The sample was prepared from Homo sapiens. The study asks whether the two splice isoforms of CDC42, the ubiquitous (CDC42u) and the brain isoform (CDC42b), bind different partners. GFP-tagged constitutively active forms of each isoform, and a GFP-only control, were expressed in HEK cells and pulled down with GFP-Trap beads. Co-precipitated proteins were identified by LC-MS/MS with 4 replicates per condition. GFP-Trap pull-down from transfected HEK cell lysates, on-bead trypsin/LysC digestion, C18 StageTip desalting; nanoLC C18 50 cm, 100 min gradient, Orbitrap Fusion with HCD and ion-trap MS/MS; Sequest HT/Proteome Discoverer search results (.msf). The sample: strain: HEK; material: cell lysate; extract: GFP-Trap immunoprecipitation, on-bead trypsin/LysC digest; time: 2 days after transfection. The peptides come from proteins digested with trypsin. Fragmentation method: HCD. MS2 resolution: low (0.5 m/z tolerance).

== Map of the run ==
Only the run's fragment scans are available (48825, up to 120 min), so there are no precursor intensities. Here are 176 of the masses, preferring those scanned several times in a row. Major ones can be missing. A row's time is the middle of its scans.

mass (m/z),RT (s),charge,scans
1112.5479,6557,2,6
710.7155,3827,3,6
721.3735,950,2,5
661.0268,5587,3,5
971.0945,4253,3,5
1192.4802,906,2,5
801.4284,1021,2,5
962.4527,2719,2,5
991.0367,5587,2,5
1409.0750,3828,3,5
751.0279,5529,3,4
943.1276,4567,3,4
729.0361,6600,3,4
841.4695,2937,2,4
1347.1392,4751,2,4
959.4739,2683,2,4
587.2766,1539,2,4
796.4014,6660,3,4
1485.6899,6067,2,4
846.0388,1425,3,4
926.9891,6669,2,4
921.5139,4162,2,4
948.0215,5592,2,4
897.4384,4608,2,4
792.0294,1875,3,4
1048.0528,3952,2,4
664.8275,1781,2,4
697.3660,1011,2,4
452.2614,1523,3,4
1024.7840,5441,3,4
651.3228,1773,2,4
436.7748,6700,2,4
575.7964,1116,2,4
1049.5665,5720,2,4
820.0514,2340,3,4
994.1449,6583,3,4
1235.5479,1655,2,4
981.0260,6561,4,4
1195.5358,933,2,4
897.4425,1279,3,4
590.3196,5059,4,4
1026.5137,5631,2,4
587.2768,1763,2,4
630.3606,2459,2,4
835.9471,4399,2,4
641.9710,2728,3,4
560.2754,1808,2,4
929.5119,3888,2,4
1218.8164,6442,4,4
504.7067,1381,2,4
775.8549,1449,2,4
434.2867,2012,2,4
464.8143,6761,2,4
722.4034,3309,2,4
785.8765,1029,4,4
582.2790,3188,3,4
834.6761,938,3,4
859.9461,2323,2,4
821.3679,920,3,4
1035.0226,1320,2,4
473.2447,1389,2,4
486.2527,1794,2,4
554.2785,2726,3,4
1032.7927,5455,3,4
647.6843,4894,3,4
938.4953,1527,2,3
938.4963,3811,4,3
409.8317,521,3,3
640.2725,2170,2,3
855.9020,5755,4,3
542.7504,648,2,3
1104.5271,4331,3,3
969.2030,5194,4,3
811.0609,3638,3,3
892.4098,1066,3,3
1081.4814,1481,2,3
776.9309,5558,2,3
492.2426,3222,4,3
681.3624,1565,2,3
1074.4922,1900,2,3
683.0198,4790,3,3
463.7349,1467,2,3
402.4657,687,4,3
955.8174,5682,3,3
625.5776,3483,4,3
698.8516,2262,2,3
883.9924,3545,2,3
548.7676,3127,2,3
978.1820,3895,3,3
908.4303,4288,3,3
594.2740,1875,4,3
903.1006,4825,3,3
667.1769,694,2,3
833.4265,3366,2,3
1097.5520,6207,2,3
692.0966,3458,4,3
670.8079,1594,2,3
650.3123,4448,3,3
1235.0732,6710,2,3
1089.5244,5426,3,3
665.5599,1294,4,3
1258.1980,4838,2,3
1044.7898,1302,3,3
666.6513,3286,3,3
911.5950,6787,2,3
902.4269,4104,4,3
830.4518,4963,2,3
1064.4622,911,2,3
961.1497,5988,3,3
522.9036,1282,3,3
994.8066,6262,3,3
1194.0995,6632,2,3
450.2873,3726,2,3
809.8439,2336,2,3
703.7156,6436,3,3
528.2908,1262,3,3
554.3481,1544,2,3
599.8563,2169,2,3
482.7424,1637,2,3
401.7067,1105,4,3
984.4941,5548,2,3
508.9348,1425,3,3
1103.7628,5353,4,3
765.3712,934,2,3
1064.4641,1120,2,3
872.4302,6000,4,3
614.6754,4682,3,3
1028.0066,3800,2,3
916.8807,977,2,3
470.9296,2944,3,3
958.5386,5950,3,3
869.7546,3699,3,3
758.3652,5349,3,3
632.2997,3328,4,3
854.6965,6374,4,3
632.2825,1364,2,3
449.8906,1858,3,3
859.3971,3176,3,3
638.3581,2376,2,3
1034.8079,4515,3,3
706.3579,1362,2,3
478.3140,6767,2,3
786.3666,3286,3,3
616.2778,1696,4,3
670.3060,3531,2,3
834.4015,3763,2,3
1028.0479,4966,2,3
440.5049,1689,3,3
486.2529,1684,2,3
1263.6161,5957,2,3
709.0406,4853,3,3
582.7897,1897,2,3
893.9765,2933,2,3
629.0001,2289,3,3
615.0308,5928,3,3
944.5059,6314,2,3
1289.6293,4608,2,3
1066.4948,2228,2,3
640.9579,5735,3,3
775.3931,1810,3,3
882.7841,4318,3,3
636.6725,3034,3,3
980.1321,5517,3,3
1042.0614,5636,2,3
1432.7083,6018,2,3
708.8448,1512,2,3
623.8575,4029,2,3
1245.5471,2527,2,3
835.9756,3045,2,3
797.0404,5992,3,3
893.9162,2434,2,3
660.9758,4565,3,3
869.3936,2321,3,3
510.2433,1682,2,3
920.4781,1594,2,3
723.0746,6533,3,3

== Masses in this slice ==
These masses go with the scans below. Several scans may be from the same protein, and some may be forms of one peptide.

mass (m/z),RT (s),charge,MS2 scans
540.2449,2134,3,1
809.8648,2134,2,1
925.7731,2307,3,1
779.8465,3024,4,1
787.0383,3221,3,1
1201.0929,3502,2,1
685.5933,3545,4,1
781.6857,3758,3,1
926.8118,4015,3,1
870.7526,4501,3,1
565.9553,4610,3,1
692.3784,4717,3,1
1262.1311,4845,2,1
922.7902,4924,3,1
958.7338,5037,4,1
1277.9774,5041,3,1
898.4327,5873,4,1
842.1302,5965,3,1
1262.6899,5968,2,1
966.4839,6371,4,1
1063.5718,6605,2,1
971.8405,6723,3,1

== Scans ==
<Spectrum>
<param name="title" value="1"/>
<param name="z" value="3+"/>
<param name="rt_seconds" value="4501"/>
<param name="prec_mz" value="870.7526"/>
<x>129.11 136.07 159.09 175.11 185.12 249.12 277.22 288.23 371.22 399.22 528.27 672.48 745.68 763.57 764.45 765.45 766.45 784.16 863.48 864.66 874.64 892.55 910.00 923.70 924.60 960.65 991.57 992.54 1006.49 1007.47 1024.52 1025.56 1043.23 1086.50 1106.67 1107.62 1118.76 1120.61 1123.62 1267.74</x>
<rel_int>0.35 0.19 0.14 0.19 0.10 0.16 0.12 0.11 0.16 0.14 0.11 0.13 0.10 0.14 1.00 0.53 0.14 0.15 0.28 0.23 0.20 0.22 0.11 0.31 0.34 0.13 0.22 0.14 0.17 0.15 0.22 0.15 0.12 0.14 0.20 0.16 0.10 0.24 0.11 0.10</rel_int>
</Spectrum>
Fragment ions: {"y6": 764.45, "y7": 863.48, "y8": 991.57, "y9": 1120.61, "y10": 1267.74, "y17++": 1106.67, "b4": 399.22, "b5": 528.27, "b9": 1086.50, "b11++": 672.48, "b12++": 745.68, "b14++": 874.64, "b15++": 923.70, "a4": 371.22, "immonium W": 159.09, "y6 isotope": 765.45, "y8 isotope": 992.54}
Possible identities:
  GGFHEDQWEKEFEKVPLFMSR[Methyl] | long shot, 25%
  another sequence or form | likely, 75%
From: Tetratricopeptide repeat protein 4 (TTC4, O95801), if the peptide is right

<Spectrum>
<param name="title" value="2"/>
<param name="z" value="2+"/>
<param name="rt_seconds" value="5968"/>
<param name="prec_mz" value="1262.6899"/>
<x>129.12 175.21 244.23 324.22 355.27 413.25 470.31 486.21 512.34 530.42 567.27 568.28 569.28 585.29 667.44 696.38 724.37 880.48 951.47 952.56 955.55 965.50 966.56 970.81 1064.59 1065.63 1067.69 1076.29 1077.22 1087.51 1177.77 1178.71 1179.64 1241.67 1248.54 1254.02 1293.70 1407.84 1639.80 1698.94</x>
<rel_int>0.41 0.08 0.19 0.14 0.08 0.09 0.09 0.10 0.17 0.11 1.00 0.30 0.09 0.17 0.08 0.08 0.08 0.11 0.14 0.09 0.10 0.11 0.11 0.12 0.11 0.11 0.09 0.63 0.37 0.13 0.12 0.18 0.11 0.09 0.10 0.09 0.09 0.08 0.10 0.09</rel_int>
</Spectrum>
Fragment ions: {"y1": 175.21, "y4": 530.42, "y5": 667.44, "y6": 724.37, "y8": 965.50, "y9": 1064.59, "y10": 1178.71, "y11": 1293.70, "y14": 1698.94, "y16++": 970.81, "y18++": 1076.29, "y20++": 1177.77, "b5": 486.21, "b6": 585.29, "b9": 955.55, "y4-H2O": 512.34, "y18-H2O++": 1067.69, "b4-H2O": 355.27, "b6-H2O": 567.27, "b6-H2O isotope": 568.28, "y10 isotope": 1179.64}
Possible identities:
  GISDLVLKEYLDNVQLGHILER | near certain, 99%
From: ATP-binding cassette sub-family D member 3 (ABCD3, P28288)

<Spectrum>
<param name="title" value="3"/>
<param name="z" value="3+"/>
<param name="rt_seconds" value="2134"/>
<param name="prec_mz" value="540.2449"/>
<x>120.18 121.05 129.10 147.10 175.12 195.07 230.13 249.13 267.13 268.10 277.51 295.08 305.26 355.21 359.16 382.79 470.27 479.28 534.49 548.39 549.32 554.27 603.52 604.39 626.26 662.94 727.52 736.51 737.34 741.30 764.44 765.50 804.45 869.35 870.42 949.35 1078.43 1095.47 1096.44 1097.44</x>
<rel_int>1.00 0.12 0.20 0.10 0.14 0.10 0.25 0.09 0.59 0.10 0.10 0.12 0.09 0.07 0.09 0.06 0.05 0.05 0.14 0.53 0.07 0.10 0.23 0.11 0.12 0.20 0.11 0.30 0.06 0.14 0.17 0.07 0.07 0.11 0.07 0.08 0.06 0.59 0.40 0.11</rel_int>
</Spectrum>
Fragment ions: {"y1": 147.10, "y4": 479.28, "y5": 626.26, "y6": 741.30, "y7": 869.35, "y9": 1095.47, "y9++": 548.39, "y11++": 662.94, "y12++": 736.51, "b2": 295.08, "y1-H2O": 129.10, "y3-NH3": 359.16, "y9-NH3": 1078.43, "a2": 267.13, "p-H2O+++": 534.49, "immonium F": 120.18, "y7 isotope": 870.42, "y9 isotope": 1096.44}
Possible identities:
  FFTQPEKDFCNDK | very likely, 90%
From: Sister chromatid cohesion protein PDS5 homolog A (PDS5A, Q29RF7)

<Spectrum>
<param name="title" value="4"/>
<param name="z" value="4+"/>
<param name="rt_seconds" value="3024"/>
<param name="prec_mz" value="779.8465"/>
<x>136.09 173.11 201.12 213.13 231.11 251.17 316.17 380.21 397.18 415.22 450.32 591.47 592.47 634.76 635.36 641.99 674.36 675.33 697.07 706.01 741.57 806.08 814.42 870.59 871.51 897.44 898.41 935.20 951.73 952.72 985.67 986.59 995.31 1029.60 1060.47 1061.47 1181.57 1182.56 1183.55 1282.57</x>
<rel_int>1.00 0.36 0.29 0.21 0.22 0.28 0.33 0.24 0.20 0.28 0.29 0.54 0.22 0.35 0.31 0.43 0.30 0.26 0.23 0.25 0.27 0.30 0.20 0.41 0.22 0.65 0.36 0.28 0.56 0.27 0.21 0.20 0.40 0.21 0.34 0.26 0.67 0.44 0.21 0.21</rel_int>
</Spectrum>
Fragment ions: {"y3": 450.32, "y10": 1181.57, "y10++": 591.47, "y11": 1282.57, "y11++": 641.99, "y12++": 706.01, "y13++": 741.57, "y14++": 806.08, "y15++": 870.59, "y16++": 935.20, "y17++": 985.67, "b2": 251.17, "b3": 380.21, "b8": 897.44, "b9": 1060.47, "immonium Y": 136.09, "b8 isotope": 898.41, "b9 isotope": 1061.47, "y10 isotope": 1182.56}
Possible identities:
  IHELSSDDYSTEEEAQTPDCSITDFRK | very likely, 90%
From: Tetratricopeptide repeat protein 17 (TTC17, Q96AE7)

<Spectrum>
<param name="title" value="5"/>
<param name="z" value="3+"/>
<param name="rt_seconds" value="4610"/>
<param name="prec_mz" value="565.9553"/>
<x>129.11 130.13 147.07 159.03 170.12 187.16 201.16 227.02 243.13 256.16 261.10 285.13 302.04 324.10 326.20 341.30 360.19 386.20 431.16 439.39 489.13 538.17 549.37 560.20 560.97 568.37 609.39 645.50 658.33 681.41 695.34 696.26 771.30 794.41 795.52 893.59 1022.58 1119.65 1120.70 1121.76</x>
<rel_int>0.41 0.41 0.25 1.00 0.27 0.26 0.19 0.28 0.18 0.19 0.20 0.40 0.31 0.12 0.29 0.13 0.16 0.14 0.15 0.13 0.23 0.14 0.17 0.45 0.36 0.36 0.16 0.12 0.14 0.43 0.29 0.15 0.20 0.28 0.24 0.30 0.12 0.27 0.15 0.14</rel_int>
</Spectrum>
Fragment ions: {"y1": 147.07, "y3": 261.10, "y4": 360.19, "y5": 431.16, "y6": 568.37, "y6++": 285.13, "y7": 681.41, "y7++": 341.30, "y8": 794.41, "y9": 893.59, "y10": 1022.58, "y11": 1119.65, "b2": 302.04, "y1-H2O": 129.11, "y2-NH3": 187.16, "y3-H2O": 243.13, "immonium W": 159.03, "y11 isotope": 1120.70}
Possible identities:
  WDTCAPEVILHAVGGK | very likely, 90%
From: 3'(2'),5'-bisphosphate nucleotidase 1 (BPNT1, O95861)

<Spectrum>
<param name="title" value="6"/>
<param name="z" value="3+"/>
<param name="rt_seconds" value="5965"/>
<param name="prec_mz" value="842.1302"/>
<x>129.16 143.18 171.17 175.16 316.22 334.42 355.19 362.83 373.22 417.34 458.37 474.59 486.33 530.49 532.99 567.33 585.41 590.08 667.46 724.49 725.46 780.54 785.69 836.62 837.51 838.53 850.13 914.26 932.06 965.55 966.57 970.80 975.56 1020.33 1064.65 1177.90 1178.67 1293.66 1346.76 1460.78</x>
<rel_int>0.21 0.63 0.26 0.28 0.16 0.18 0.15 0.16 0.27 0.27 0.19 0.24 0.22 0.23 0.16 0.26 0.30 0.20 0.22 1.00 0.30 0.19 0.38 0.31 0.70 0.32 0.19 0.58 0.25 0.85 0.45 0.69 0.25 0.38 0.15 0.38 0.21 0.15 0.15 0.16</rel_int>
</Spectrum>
The same neutral mass as scan 2, in a different charge state and at about the same time. Recurring here: scan 2's y4, y5, y6, y8, y9, y11, y16++ and y20++.
Fragment ions: {"y1": 175.16, "y3": 417.34, "y4": 530.49, "y5": 667.46, "y5++": 334.42, "y6": 724.49, "y6++": 362.83, "y7": 837.51, "y8": 965.55, "y9": 1064.65, "y9++": 532.99, "y10++": 590.08, "y11": 1293.66, "y13++": 785.69, "y14++": 850.13, "y15++": 914.26, "y16++": 970.80, "y17++": 1020.33, "y20++": 1177.90, "b2": 171.17, "b4": 373.22, "b5": 486.33, "b6": 585.41, "b12": 1346.76, "b13": 1460.78, "b14++": 780.54, "b4-H2O": 355.19, "a2": 143.18, "a5": 458.37, "b6-H2O or y14+++": 567.33, "y6 isotope": 725.46, "y7 isotope": 838.53, "y8 isotope": 966.57}
Possible identities:
  GISDLVLKEYLDNVQLGHILER | near certain, 99%
From: ATP-binding cassette sub-family D member 3 (ABCD3, P28288)

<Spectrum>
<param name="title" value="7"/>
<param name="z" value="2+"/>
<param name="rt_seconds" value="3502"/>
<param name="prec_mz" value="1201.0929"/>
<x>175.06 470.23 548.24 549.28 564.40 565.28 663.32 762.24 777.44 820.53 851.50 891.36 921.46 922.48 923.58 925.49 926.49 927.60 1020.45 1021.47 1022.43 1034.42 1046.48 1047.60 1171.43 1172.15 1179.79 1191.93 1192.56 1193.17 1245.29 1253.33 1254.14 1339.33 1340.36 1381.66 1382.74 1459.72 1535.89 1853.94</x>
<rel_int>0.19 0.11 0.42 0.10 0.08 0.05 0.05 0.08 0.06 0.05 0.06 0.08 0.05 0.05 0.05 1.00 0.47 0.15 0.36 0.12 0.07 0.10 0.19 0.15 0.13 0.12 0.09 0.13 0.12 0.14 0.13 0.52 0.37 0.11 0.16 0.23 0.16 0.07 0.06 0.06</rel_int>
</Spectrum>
Fragment ions: -
Possible identities: none found

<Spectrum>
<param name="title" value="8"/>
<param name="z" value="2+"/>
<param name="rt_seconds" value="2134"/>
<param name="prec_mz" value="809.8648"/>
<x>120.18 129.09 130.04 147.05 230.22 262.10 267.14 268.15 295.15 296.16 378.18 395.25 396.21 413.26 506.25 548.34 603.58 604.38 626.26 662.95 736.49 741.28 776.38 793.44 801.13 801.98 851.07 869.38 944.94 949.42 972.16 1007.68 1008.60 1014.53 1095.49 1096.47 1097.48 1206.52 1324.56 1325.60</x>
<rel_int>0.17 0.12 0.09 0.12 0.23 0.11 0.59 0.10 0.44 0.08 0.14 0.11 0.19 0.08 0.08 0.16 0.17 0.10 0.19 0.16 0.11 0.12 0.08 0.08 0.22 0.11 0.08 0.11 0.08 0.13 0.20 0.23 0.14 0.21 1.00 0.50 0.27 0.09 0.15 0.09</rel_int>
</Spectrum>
The same neutral mass as scan 3, at another charge and at about the same time. Recurring here: scan 3's y1, y5, y6, y7, y9, y9++, y11++ and y12++.
Fragment ions: {"y1": 147.05, "y2": 262.10, "y5": 626.26, "y6": 741.28, "y7": 869.38, "y9": 1095.49, "y9++": 548.34, "y11": 1324.56, "y11++": 662.95, "y12++": 736.49, "b2": 295.15, "b3": 396.21, "y1-H2O": 129.09, "y10-NH3": 1206.52, "b3-H2O": 378.18, "b4-H2O": 506.25, "a2": 267.14, "p-H2O++": 801.13, "y9 isotope": 1096.47, "y11 isotope": 1325.60}
Possible identities:
  FFTQPEKDFCNDK | very likely, 90%
From: Sister chromatid cohesion protein PDS5 homolog A (PDS5A, Q29RF7)

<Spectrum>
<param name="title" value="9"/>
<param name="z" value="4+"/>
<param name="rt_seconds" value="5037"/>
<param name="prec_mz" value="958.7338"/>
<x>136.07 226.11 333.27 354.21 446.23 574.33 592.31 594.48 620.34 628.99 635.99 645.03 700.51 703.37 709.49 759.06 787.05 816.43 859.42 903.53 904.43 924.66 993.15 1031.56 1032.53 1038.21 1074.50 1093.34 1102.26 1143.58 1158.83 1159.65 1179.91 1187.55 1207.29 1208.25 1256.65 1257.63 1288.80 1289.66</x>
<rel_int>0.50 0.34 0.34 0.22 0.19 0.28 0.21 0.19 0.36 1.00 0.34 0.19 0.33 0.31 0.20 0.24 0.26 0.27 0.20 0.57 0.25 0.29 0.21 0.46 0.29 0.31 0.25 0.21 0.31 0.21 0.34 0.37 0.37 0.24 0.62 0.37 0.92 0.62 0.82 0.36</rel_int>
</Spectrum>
Fragment ions: {"y3": 333.27, "y4": 446.23, "y5": 574.33, "y6": 703.37, "y7": 816.43, "y8": 903.53, "y9": 1031.56, "y10": 1159.65, "y11": 1256.65, "y11++": 628.99, "y16++": 924.66, "y18++": 1038.21, "y19++": 1102.26, "y20++": 1158.83, "b8": 859.42, "b10": 1074.50, "b11": 1187.55, "b11++": 594.48, "b12++": 645.03, "b13++": 709.49, "b14++": 759.06, "b18++": 993.15, "b22++": 1207.29, "b23++": 1288.80, "y19-H2O++": 1093.34, "immonium Y": 136.07, "y8 isotope": 904.43, "y9 isotope": 1032.53, "y11 isotope": 1257.63}
Possible identities:
  ASLHYTGESQLTEVLQNLGKDQYPQQSLEQIGTR | near certain, 99%
From: Tetratricopeptide repeat protein 17 (TTC17, Q96AE7)

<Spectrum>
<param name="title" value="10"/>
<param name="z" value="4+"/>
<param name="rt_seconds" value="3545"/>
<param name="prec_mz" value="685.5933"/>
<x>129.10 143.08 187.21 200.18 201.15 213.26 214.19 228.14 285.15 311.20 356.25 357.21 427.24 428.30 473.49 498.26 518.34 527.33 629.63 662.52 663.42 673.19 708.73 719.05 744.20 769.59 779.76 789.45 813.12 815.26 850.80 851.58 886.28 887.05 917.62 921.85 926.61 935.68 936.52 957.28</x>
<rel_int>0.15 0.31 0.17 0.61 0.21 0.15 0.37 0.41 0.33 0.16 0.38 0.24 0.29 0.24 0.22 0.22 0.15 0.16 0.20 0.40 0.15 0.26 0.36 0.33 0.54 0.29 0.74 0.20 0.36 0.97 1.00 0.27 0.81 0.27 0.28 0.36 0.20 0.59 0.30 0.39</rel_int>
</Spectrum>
Fragment ions: {"y4": 518.34, "y7": 789.45, "y12++": 662.52, "y13++": 719.05, "y14++": 769.59, "y15++": 813.12, "y18++": 935.68, "b2": 228.14, "b5": 527.33, "b14++": 708.73, "y18-H2O++": 926.61, "a2": 200.18}
Possible identities:
  NLEAVETLGSTSTICSDKTGTLTQNR | very likely, 90%
From: Sodium/potassium-transporting ATPase subunit alpha-1 (ATP1A1, P05023) (or a close relative)

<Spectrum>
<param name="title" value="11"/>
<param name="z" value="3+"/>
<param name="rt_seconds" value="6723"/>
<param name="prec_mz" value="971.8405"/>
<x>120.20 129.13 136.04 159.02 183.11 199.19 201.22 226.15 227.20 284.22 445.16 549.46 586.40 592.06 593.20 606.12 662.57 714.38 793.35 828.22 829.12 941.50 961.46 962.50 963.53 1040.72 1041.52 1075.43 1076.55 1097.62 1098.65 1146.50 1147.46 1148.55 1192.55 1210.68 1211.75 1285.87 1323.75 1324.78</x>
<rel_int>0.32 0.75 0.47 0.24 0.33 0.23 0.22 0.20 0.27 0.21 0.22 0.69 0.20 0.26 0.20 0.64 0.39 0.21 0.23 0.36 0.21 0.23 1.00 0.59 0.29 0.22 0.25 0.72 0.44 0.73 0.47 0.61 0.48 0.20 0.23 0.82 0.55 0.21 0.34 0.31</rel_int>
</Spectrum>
Fragment ions: {"y5": 593.20, "y7": 793.35, "y9": 961.46, "y10": 1075.43, "y11": 1146.50, "b9": 941.50, "b10": 1040.72, "b11": 1097.62, "b11++": 549.46, "b12": 1210.68, "b12++": 606.12, "b13": 1323.75, "b13++": 662.57, "b16++": 828.22, "y1-H2O": 129.13, "y2-NH3": 201.22, "y9 isotope": 962.50, "y10 isotope": 1076.55, "b11 isotope": 1098.65, "y11 isotope": 1147.46, "b12 isotope": 1211.75, "b13 isotope": 1324.78}
Possible identities:
  LGRPTLSSEVGIIICDIANPASLDEMAK | very likely, 90%
From: Saccharopine dehydrogenase-like oxidoreductase (SCCPDH, Q8NBX0)

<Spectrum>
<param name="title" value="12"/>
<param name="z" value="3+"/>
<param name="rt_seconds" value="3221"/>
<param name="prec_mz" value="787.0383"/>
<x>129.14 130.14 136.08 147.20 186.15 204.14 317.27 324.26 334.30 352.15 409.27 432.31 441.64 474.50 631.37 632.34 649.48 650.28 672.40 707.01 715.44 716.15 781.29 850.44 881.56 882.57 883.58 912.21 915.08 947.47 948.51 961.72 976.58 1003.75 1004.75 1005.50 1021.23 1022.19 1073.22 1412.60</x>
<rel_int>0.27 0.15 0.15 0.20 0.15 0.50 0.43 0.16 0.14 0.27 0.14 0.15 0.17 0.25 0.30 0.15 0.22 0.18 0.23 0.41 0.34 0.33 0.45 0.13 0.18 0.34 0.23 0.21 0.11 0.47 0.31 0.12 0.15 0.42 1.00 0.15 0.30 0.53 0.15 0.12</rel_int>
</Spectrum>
Fragment ions: {"y1": 147.20, "y2": 204.14, "y3": 317.27, "y4": 432.31, "y8": 850.44, "y9": 947.47, "y9++": 474.50, "y17++": 912.21, "y19++": 1004.75, "y20++": 1073.22, "y20+++": 716.15, "b3": 352.15, "b4": 409.27, "b13": 1412.60, "b13++": 707.01, "b19++": 1022.19, "y1-H2O": 129.14, "y2-H2O": 186.15, "a3": 324.26, "p-H2O+++": 781.29, "immonium Y": 136.08, "y9 isotope": 948.51}
Possible identities:
  [+42.0106]-ATHGQTCARPMCIPPSYADLGK | very likely, 90%
From: Non-selective voltage-gated ion channel VDAC2 (VDAC2, P45880)

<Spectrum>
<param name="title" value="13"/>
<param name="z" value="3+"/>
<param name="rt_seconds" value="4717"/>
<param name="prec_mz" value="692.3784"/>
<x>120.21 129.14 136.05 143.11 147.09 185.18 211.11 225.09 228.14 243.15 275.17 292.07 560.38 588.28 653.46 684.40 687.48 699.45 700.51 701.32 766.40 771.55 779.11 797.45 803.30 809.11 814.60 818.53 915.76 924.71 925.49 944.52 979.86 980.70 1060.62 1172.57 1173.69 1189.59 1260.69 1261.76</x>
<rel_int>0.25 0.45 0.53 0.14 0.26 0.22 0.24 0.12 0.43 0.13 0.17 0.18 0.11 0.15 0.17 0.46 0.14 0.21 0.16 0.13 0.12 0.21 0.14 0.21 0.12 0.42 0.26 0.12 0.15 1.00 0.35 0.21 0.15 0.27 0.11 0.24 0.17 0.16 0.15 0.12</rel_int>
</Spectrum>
Fragment ions: {"y1": 147.09, "y2": 275.17, "y6": 687.48, "y7": 818.53, "y9": 1060.62, "y11": 1260.69, "y12++": 699.45, "y16++": 924.71, "b2": 228.14, "y1-H2O": 129.14, "b2-NH3": 211.11, "b7-H2O": 797.45, "b14-H2O++": 779.11, "immonium Y": 136.05, "y11 isotope": 1261.76}
Possible identities:
  VQSSYLHSLLEMGELLKK | near certain, 99%
From: N-alpha-acetyltransferase 25, NatB auxiliary subunit (NAA25, Q14CX7)

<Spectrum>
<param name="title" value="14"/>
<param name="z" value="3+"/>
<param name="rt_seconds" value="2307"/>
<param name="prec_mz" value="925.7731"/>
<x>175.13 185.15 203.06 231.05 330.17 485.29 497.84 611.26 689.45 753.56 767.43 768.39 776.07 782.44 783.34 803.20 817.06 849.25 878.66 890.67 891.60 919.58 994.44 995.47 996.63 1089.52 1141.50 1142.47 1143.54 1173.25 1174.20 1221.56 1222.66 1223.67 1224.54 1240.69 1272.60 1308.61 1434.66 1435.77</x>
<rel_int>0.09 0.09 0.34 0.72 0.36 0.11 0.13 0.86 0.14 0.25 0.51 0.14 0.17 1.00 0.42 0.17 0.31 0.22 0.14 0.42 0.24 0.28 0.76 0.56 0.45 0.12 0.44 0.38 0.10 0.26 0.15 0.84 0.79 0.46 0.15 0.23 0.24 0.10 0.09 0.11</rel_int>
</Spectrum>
Fragment ions: {"y1": 175.13, "y8": 782.44, "y10": 994.44, "y10++": 497.84, "y11": 1141.50, "y12": 1240.69, "y13++": 689.45, "y14": 1434.66, "y17++": 878.66, "y24+++": 849.25, "b2": 231.05, "b3": 330.17, "y6-NH3": 611.26, "a2": 203.06, "y8 isotope": 783.34, "y10 isotope": 995.47, "y11 isotope": 1142.47}
Possible identities:
  TEVVCKQCEAHLGHVFPDGPGPNGQR | very likely, 90%
From: Methionine-R-sulfoxide reductase B2, mitochondrial (MSRB2, Q9Y3D2)

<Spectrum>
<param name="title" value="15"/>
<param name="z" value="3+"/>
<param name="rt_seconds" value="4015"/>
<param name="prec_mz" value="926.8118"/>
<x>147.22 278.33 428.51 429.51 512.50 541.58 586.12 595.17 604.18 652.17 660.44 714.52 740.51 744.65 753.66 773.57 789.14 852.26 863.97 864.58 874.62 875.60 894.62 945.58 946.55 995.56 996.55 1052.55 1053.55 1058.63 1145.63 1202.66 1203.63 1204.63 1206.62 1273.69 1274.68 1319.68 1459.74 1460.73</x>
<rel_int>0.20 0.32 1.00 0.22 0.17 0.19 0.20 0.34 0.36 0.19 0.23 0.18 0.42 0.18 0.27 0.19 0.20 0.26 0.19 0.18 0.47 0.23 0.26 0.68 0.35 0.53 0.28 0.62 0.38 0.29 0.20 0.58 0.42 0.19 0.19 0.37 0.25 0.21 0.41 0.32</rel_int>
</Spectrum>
Fragment ions: {"y1": 147.22, "y4": 428.51, "y5": 541.58, "y7": 773.57, "y8": 874.62, "y9": 945.58, "y10": 1058.63, "y11": 1145.63, "y12": 1202.66, "y13": 1273.69, "y15": 1459.74, "y18++": 863.97, "b9": 740.51, "b11": 894.62, "b12": 995.56, "b13": 1052.55, "b15": 1206.62, "b15++": 604.18, "b16": 1319.68, "b16++": 660.44, "b18++": 753.66, "b19++": 789.14, "b18-H2O++": 744.65, "y4 isotope": 429.51, "y8 isotope": 875.60, "y9 isotope": 946.55, "b12 isotope": 996.55, "b13 isotope": 1053.55, "y12 isotope": 1203.63, "y13 isotope": 1274.68, "y15 isotope": 1460.73}
Possible identities:
  VRGQAGGGGPGTGPGLGEAGSLATCELPLAK | very likely, 90%
From: Methionine-R-sulfoxide reductase B2, mitochondrial (MSRB2, Q9Y3D2)

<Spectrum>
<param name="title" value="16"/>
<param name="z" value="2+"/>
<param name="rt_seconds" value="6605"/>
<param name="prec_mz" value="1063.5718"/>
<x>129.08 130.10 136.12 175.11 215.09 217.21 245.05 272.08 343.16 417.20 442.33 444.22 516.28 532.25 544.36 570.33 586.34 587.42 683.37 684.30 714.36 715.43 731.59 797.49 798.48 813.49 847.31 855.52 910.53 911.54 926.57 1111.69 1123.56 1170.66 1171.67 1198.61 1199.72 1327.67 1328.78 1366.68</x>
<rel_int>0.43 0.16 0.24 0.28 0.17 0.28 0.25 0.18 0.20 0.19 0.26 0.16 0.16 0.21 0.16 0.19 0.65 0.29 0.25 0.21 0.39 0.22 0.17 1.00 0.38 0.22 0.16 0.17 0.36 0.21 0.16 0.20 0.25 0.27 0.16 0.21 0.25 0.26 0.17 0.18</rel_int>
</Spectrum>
Fragment ions: {"y5": 544.36, "y8": 797.49, "y9": 910.53, "y11": 1123.56, "y13": 1366.68, "y16++": 855.52, "b2": 245.05, "b4": 417.20, "b5": 516.28, "y1-H2O": 129.08, "y7-NH3": 683.37, "b11-H2O": 1198.61, "a2": 217.21, "a8": 847.31, "y8 isotope": 798.48, "y9 isotope": 911.54}
Possible identities:
  MLGDVLMDQNVLPGVGNIIK | very likely, 90%
From: Endonuclease 8-like 3 (NEIL3, Q8TAT5)

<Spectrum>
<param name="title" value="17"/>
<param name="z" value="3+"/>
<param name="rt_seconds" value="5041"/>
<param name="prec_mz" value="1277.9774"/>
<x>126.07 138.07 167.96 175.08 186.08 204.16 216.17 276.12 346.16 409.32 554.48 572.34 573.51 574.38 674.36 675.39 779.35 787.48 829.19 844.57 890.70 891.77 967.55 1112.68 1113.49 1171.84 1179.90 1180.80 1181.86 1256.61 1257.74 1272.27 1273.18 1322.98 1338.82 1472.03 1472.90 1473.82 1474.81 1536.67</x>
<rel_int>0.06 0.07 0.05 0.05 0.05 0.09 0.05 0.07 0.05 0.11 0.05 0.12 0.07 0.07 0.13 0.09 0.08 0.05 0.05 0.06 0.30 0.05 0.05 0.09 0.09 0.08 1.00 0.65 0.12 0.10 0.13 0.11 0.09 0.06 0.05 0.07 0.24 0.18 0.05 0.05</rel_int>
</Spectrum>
Fragment ions: {"y1": 175.08, "y2": 276.12, "y11": 1256.61, "b4": 409.32, "b5": 572.34, "b5-H2O": 554.48, "p-H2O+++": 1272.27}
Possible identities:
  ASLHYTGESQLTEVLQNLGKDQYPQQSLEQIGTR | toss-up, 60%
  another sequence or form | toss-up, 40%
From: Tetratricopeptide repeat protein 17 (TTC17, Q96AE7), if the peptide is right

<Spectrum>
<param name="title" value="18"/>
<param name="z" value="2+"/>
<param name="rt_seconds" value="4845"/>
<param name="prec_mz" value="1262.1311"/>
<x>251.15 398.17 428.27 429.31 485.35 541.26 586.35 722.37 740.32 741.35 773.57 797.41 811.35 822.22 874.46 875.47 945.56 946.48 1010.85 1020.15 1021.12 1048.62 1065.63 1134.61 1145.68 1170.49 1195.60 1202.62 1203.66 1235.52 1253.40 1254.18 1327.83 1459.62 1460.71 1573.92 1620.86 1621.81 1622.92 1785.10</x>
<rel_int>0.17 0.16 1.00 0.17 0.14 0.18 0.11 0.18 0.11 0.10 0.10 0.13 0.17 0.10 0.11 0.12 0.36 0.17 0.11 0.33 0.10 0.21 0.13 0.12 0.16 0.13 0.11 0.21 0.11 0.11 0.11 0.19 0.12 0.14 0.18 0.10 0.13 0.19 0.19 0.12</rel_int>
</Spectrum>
Relative to scan 15, this peptide measures about 255.17 Da lighter. Recurring here: that scan's y5, y7, y8, y9, y11, y12 and y15. Shifted by that mass: that scan's b9 to 485.35 (b7 here), b12 to 740.32 (b10 here), b13 to 797.41 (b11 here).
Fragment ions: {"y5": 541.26, "y7": 773.57, "y8": 874.46, "y9": 945.56, "y11": 1145.68, "y12": 1202.62, "y15": 1459.62, "y22++": 1020.15, "y23++": 1048.62, "b7": 485.35, "b10": 740.32, "b11": 797.41, "b10-H2O": 722.37, "a21": 1621.81, "b6 or y4": 428.27, "p-H2O++": 1253.40, "y9 isotope": 946.48, "y12 isotope": 1203.66}
Possible identities:
  GQAGGGGPGTGPGLGEAGSLATCELPLAK | very likely, 90%
From: Methionine-R-sulfoxide reductase B2, mitochondrial (MSRB2, Q9Y3D2)

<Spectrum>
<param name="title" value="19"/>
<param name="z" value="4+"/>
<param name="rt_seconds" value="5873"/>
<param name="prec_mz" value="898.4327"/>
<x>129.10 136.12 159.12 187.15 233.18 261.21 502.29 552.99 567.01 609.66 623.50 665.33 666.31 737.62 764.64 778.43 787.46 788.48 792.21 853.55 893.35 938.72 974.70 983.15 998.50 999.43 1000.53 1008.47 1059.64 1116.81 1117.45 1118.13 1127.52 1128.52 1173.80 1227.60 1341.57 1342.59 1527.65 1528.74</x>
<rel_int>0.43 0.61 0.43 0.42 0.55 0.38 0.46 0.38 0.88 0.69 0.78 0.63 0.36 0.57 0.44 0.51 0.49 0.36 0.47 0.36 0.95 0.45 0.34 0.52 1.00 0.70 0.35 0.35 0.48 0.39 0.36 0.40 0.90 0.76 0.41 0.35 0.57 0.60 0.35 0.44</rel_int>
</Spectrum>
Fragment ions: {"y4": 502.29, "y5": 665.33, "y6": 778.43, "y8": 998.50, "y9": 1127.52, "y11": 1341.57, "y13": 1527.65, "y19++": 1059.64, "y20++": 1117.45, "y21++": 1173.80, "b2": 261.21, "b10++": 623.50, "b12++": 737.62, "b14++": 853.55, "b17++": 983.15, "a2": 233.18, "b9++ or y15+++": 567.01, "y16++ or y24+++": 893.35, "b25+++ or b16-H2O++": 938.72, "immonium Y": 136.12, "y5 isotope": 666.31, "y8 isotope": 999.43, "y9 isotope": 1128.52, "y11 isotope": 1342.59}
Possible identities:
  LFYHKPQFAILDECTSAVSVDVEGYIYSHCR | very likely, 90%
From: ATP-binding cassette sub-family D member 3 (ABCD3, P28288)

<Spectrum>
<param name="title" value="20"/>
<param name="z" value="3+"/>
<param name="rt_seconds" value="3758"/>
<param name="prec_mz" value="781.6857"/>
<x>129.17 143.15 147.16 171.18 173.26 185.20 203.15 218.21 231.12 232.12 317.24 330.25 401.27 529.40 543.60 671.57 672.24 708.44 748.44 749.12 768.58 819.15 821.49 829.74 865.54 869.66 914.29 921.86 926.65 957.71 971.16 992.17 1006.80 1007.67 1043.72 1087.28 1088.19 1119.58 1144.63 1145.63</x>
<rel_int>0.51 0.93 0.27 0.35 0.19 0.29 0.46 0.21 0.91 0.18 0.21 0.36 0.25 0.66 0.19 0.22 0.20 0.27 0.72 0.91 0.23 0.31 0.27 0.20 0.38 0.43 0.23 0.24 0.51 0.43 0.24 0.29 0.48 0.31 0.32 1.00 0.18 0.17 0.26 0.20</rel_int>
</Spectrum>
Fragment ions: {"y3": 317.24, "y5": 529.40, "y10": 1119.58, "y14++": 768.58, "y15++": 819.15, "y16++": 869.66, "y17++": 926.65, "y18++": 992.17, "y19++": 1043.72, "y20++": 1087.28, "b2": 171.18, "a2": 143.15}
Possible identities:
  GISCMNTTLSESPFKCDPDAAR | very likely, 90%
From: Inorganic pyrophosphatase (PPA1, Q15181)

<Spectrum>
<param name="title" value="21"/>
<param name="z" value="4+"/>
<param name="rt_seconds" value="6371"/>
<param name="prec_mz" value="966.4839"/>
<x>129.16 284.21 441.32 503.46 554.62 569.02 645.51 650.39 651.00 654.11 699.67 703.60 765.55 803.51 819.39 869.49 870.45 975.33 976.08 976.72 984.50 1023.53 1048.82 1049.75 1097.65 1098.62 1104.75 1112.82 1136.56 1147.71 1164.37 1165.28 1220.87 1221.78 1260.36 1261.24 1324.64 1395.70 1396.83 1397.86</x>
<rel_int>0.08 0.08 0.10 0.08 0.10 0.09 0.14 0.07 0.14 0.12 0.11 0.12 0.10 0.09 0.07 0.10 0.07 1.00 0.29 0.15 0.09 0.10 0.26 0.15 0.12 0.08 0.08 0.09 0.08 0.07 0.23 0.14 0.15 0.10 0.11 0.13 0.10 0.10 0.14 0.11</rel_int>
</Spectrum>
Fragment ions: {"y4": 503.46, "y6": 645.51, "y8": 869.49, "y9": 984.50, "y10": 1097.65, "y13": 1395.70, "y15++": 819.39, "y18++": 975.33, "y18+++": 650.39, "y19++": 1048.82, "y19+++": 699.67, "y20++": 1112.82, "y21++": 1164.37, "y22++": 1220.87, "b9": 1023.53, "b10": 1136.56, "b10++": 569.02, "y7-NH3": 765.55, "b23-H2O++ or y23-H2O++": 1261.24, "y12 or b12": 1324.64, "y10 isotope": 1098.62}
Possible identities:
  KEMAQYASNITSVLCQFPSQQIANILDSHAATLNR | very likely, 90%
From: Acetyl-CoA carboxylase 1 (ACACA, Q13085)

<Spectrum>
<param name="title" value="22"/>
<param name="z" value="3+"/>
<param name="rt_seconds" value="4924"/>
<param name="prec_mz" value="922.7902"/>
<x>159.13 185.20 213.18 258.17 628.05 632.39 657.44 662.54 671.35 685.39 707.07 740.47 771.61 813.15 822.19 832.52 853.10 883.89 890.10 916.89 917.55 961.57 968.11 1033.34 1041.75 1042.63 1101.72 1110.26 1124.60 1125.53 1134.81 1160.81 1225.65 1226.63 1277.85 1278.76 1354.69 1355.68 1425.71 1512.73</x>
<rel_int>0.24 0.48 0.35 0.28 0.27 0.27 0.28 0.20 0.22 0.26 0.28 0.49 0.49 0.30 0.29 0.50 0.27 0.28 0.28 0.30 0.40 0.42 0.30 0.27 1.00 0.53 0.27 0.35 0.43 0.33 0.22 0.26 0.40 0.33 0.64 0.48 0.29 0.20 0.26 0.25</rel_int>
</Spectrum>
Fragment ions: {"y5": 632.39, "y7": 832.52, "y8": 961.57, "y9": 1124.60, "y10": 1225.65, "y11": 1354.69, "y12": 1425.71, "y13": 1512.73, "y18++": 1041.75, "y19++": 1110.26, "y19+++": 740.47, "y20++": 1160.81, "y22++": 1277.85, "b2": 213.18, "b6": 685.39, "b11++": 628.05, "b12++": 671.35, "b13++": 707.07, "b14++": 771.61, "b15++": 822.19, "b17++": 968.11, "y23-H2O+++": 883.89, "b15-H2O++": 813.15, "a2": 185.20, "a6": 657.44, "b12-H2O++ or y17+++": 662.54, "y23+++ or y15-H2O++": 890.10, "p-H2O+++": 916.89, "y9 isotope": 1125.53, "y10 isotope": 1226.63, "y11 isotope": 1355.68}
Possible identities:
  VLSFTHPTSFHSAETYESLLQCLR | very likely, 90%
From: Sister chromatid cohesion protein PDS5 homolog A (PDS5A, Q29RF7)

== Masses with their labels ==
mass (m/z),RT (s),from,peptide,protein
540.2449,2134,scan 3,FFTQPEKDFCNDK,PDS5A
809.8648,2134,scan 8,FFTQPEKDFCNDK,PDS5A
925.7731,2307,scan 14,TEVVCKQCEAHLGHVFPDGPGPNGQR,MSRB2
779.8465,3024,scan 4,IHELSSDDYSTEEEAQTPDCSITDFRK,TTC17
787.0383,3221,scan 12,[+42.0106]-ATHGQTCARPMCIPPSYADLGK,VDAC2
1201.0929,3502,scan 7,no label,-
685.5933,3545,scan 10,NLEAVETLGSTSTICSDKTGTLTQNR,ATP1A1 (or a close relative)
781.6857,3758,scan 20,GISCMNTTLSESPFKCDPDAAR,PPA1
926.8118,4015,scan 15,VRGQAGGGGPGTGPGLGEAGSLATCELPLAK,MSRB2
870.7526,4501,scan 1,GGFHEDQWEKEFEKVPLFMSR[Methyl] (only a guess),"TTC4, if the peptide is right"
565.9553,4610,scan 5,WDTCAPEVILHAVGGK,BPNT1
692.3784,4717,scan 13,VQSSYLHSLLEMGELLKK,NAA25
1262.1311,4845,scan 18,GQAGGGGPGTGPGLGEAGSLATCELPLAK,MSRB2
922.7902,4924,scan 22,VLSFTHPTSFHSAETYESLLQCLR,PDS5A
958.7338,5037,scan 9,ASLHYTGESQLTEVLQNLGKDQYPQQSLEQIGTR,TTC17
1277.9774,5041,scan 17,ASLHYTGESQLTEVLQNLGKDQYPQQSLEQIGTR (uncertain),"TTC17, if the peptide is right"
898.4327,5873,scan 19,LFYHKPQFAILDECTSAVSVDVEGYIYSHCR,ABCD3
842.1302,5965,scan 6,GISDLVLKEYLDNVQLGHILER,ABCD3
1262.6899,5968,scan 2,GISDLVLKEYLDNVQLGHILER,ABCD3
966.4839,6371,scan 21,KEMAQYASNITSVLCQFPSQQIANILDSHAATLNR,ACACA
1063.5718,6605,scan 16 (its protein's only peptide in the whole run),MLGDVLMDQNVLPGVGNIIK,NEIL3 (rests on one peptide)
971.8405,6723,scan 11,LGRPTLSSEVGIIICDIANPASLDEMAK,SCCPDH

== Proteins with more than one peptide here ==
- Scans 2, 6 and 19: 2 peptides of ATP-binding cassette sub-family D member 3 (ABCD3, P28288). These scans cover residues 536-557 and 584-614 of its 659 residues.
- Scans 3, 8 and 22: 2 peptides of Sister chromatid cohesion protein PDS5 homolog A (PDS5A, Q29RF7). These scans cover residues 665-688 and 1107-1119 of its 1337 residues.
- Scans 4 and 9: 2 peptides of Tetratricopeptide repeat protein 17 (TTC17, Q96AE7). These scans cover residues 533-559 and 970-1003 of its 1141 residues. Scan 17 may belong here too.
- Scans 14, 15 and 18: 3 peptides of Methionine-R-sulfoxide reductase B2, mitochondrial (MSRB2, Q9Y3D2). These scans cover residues 21-51 and 142-167 of its 182 residues.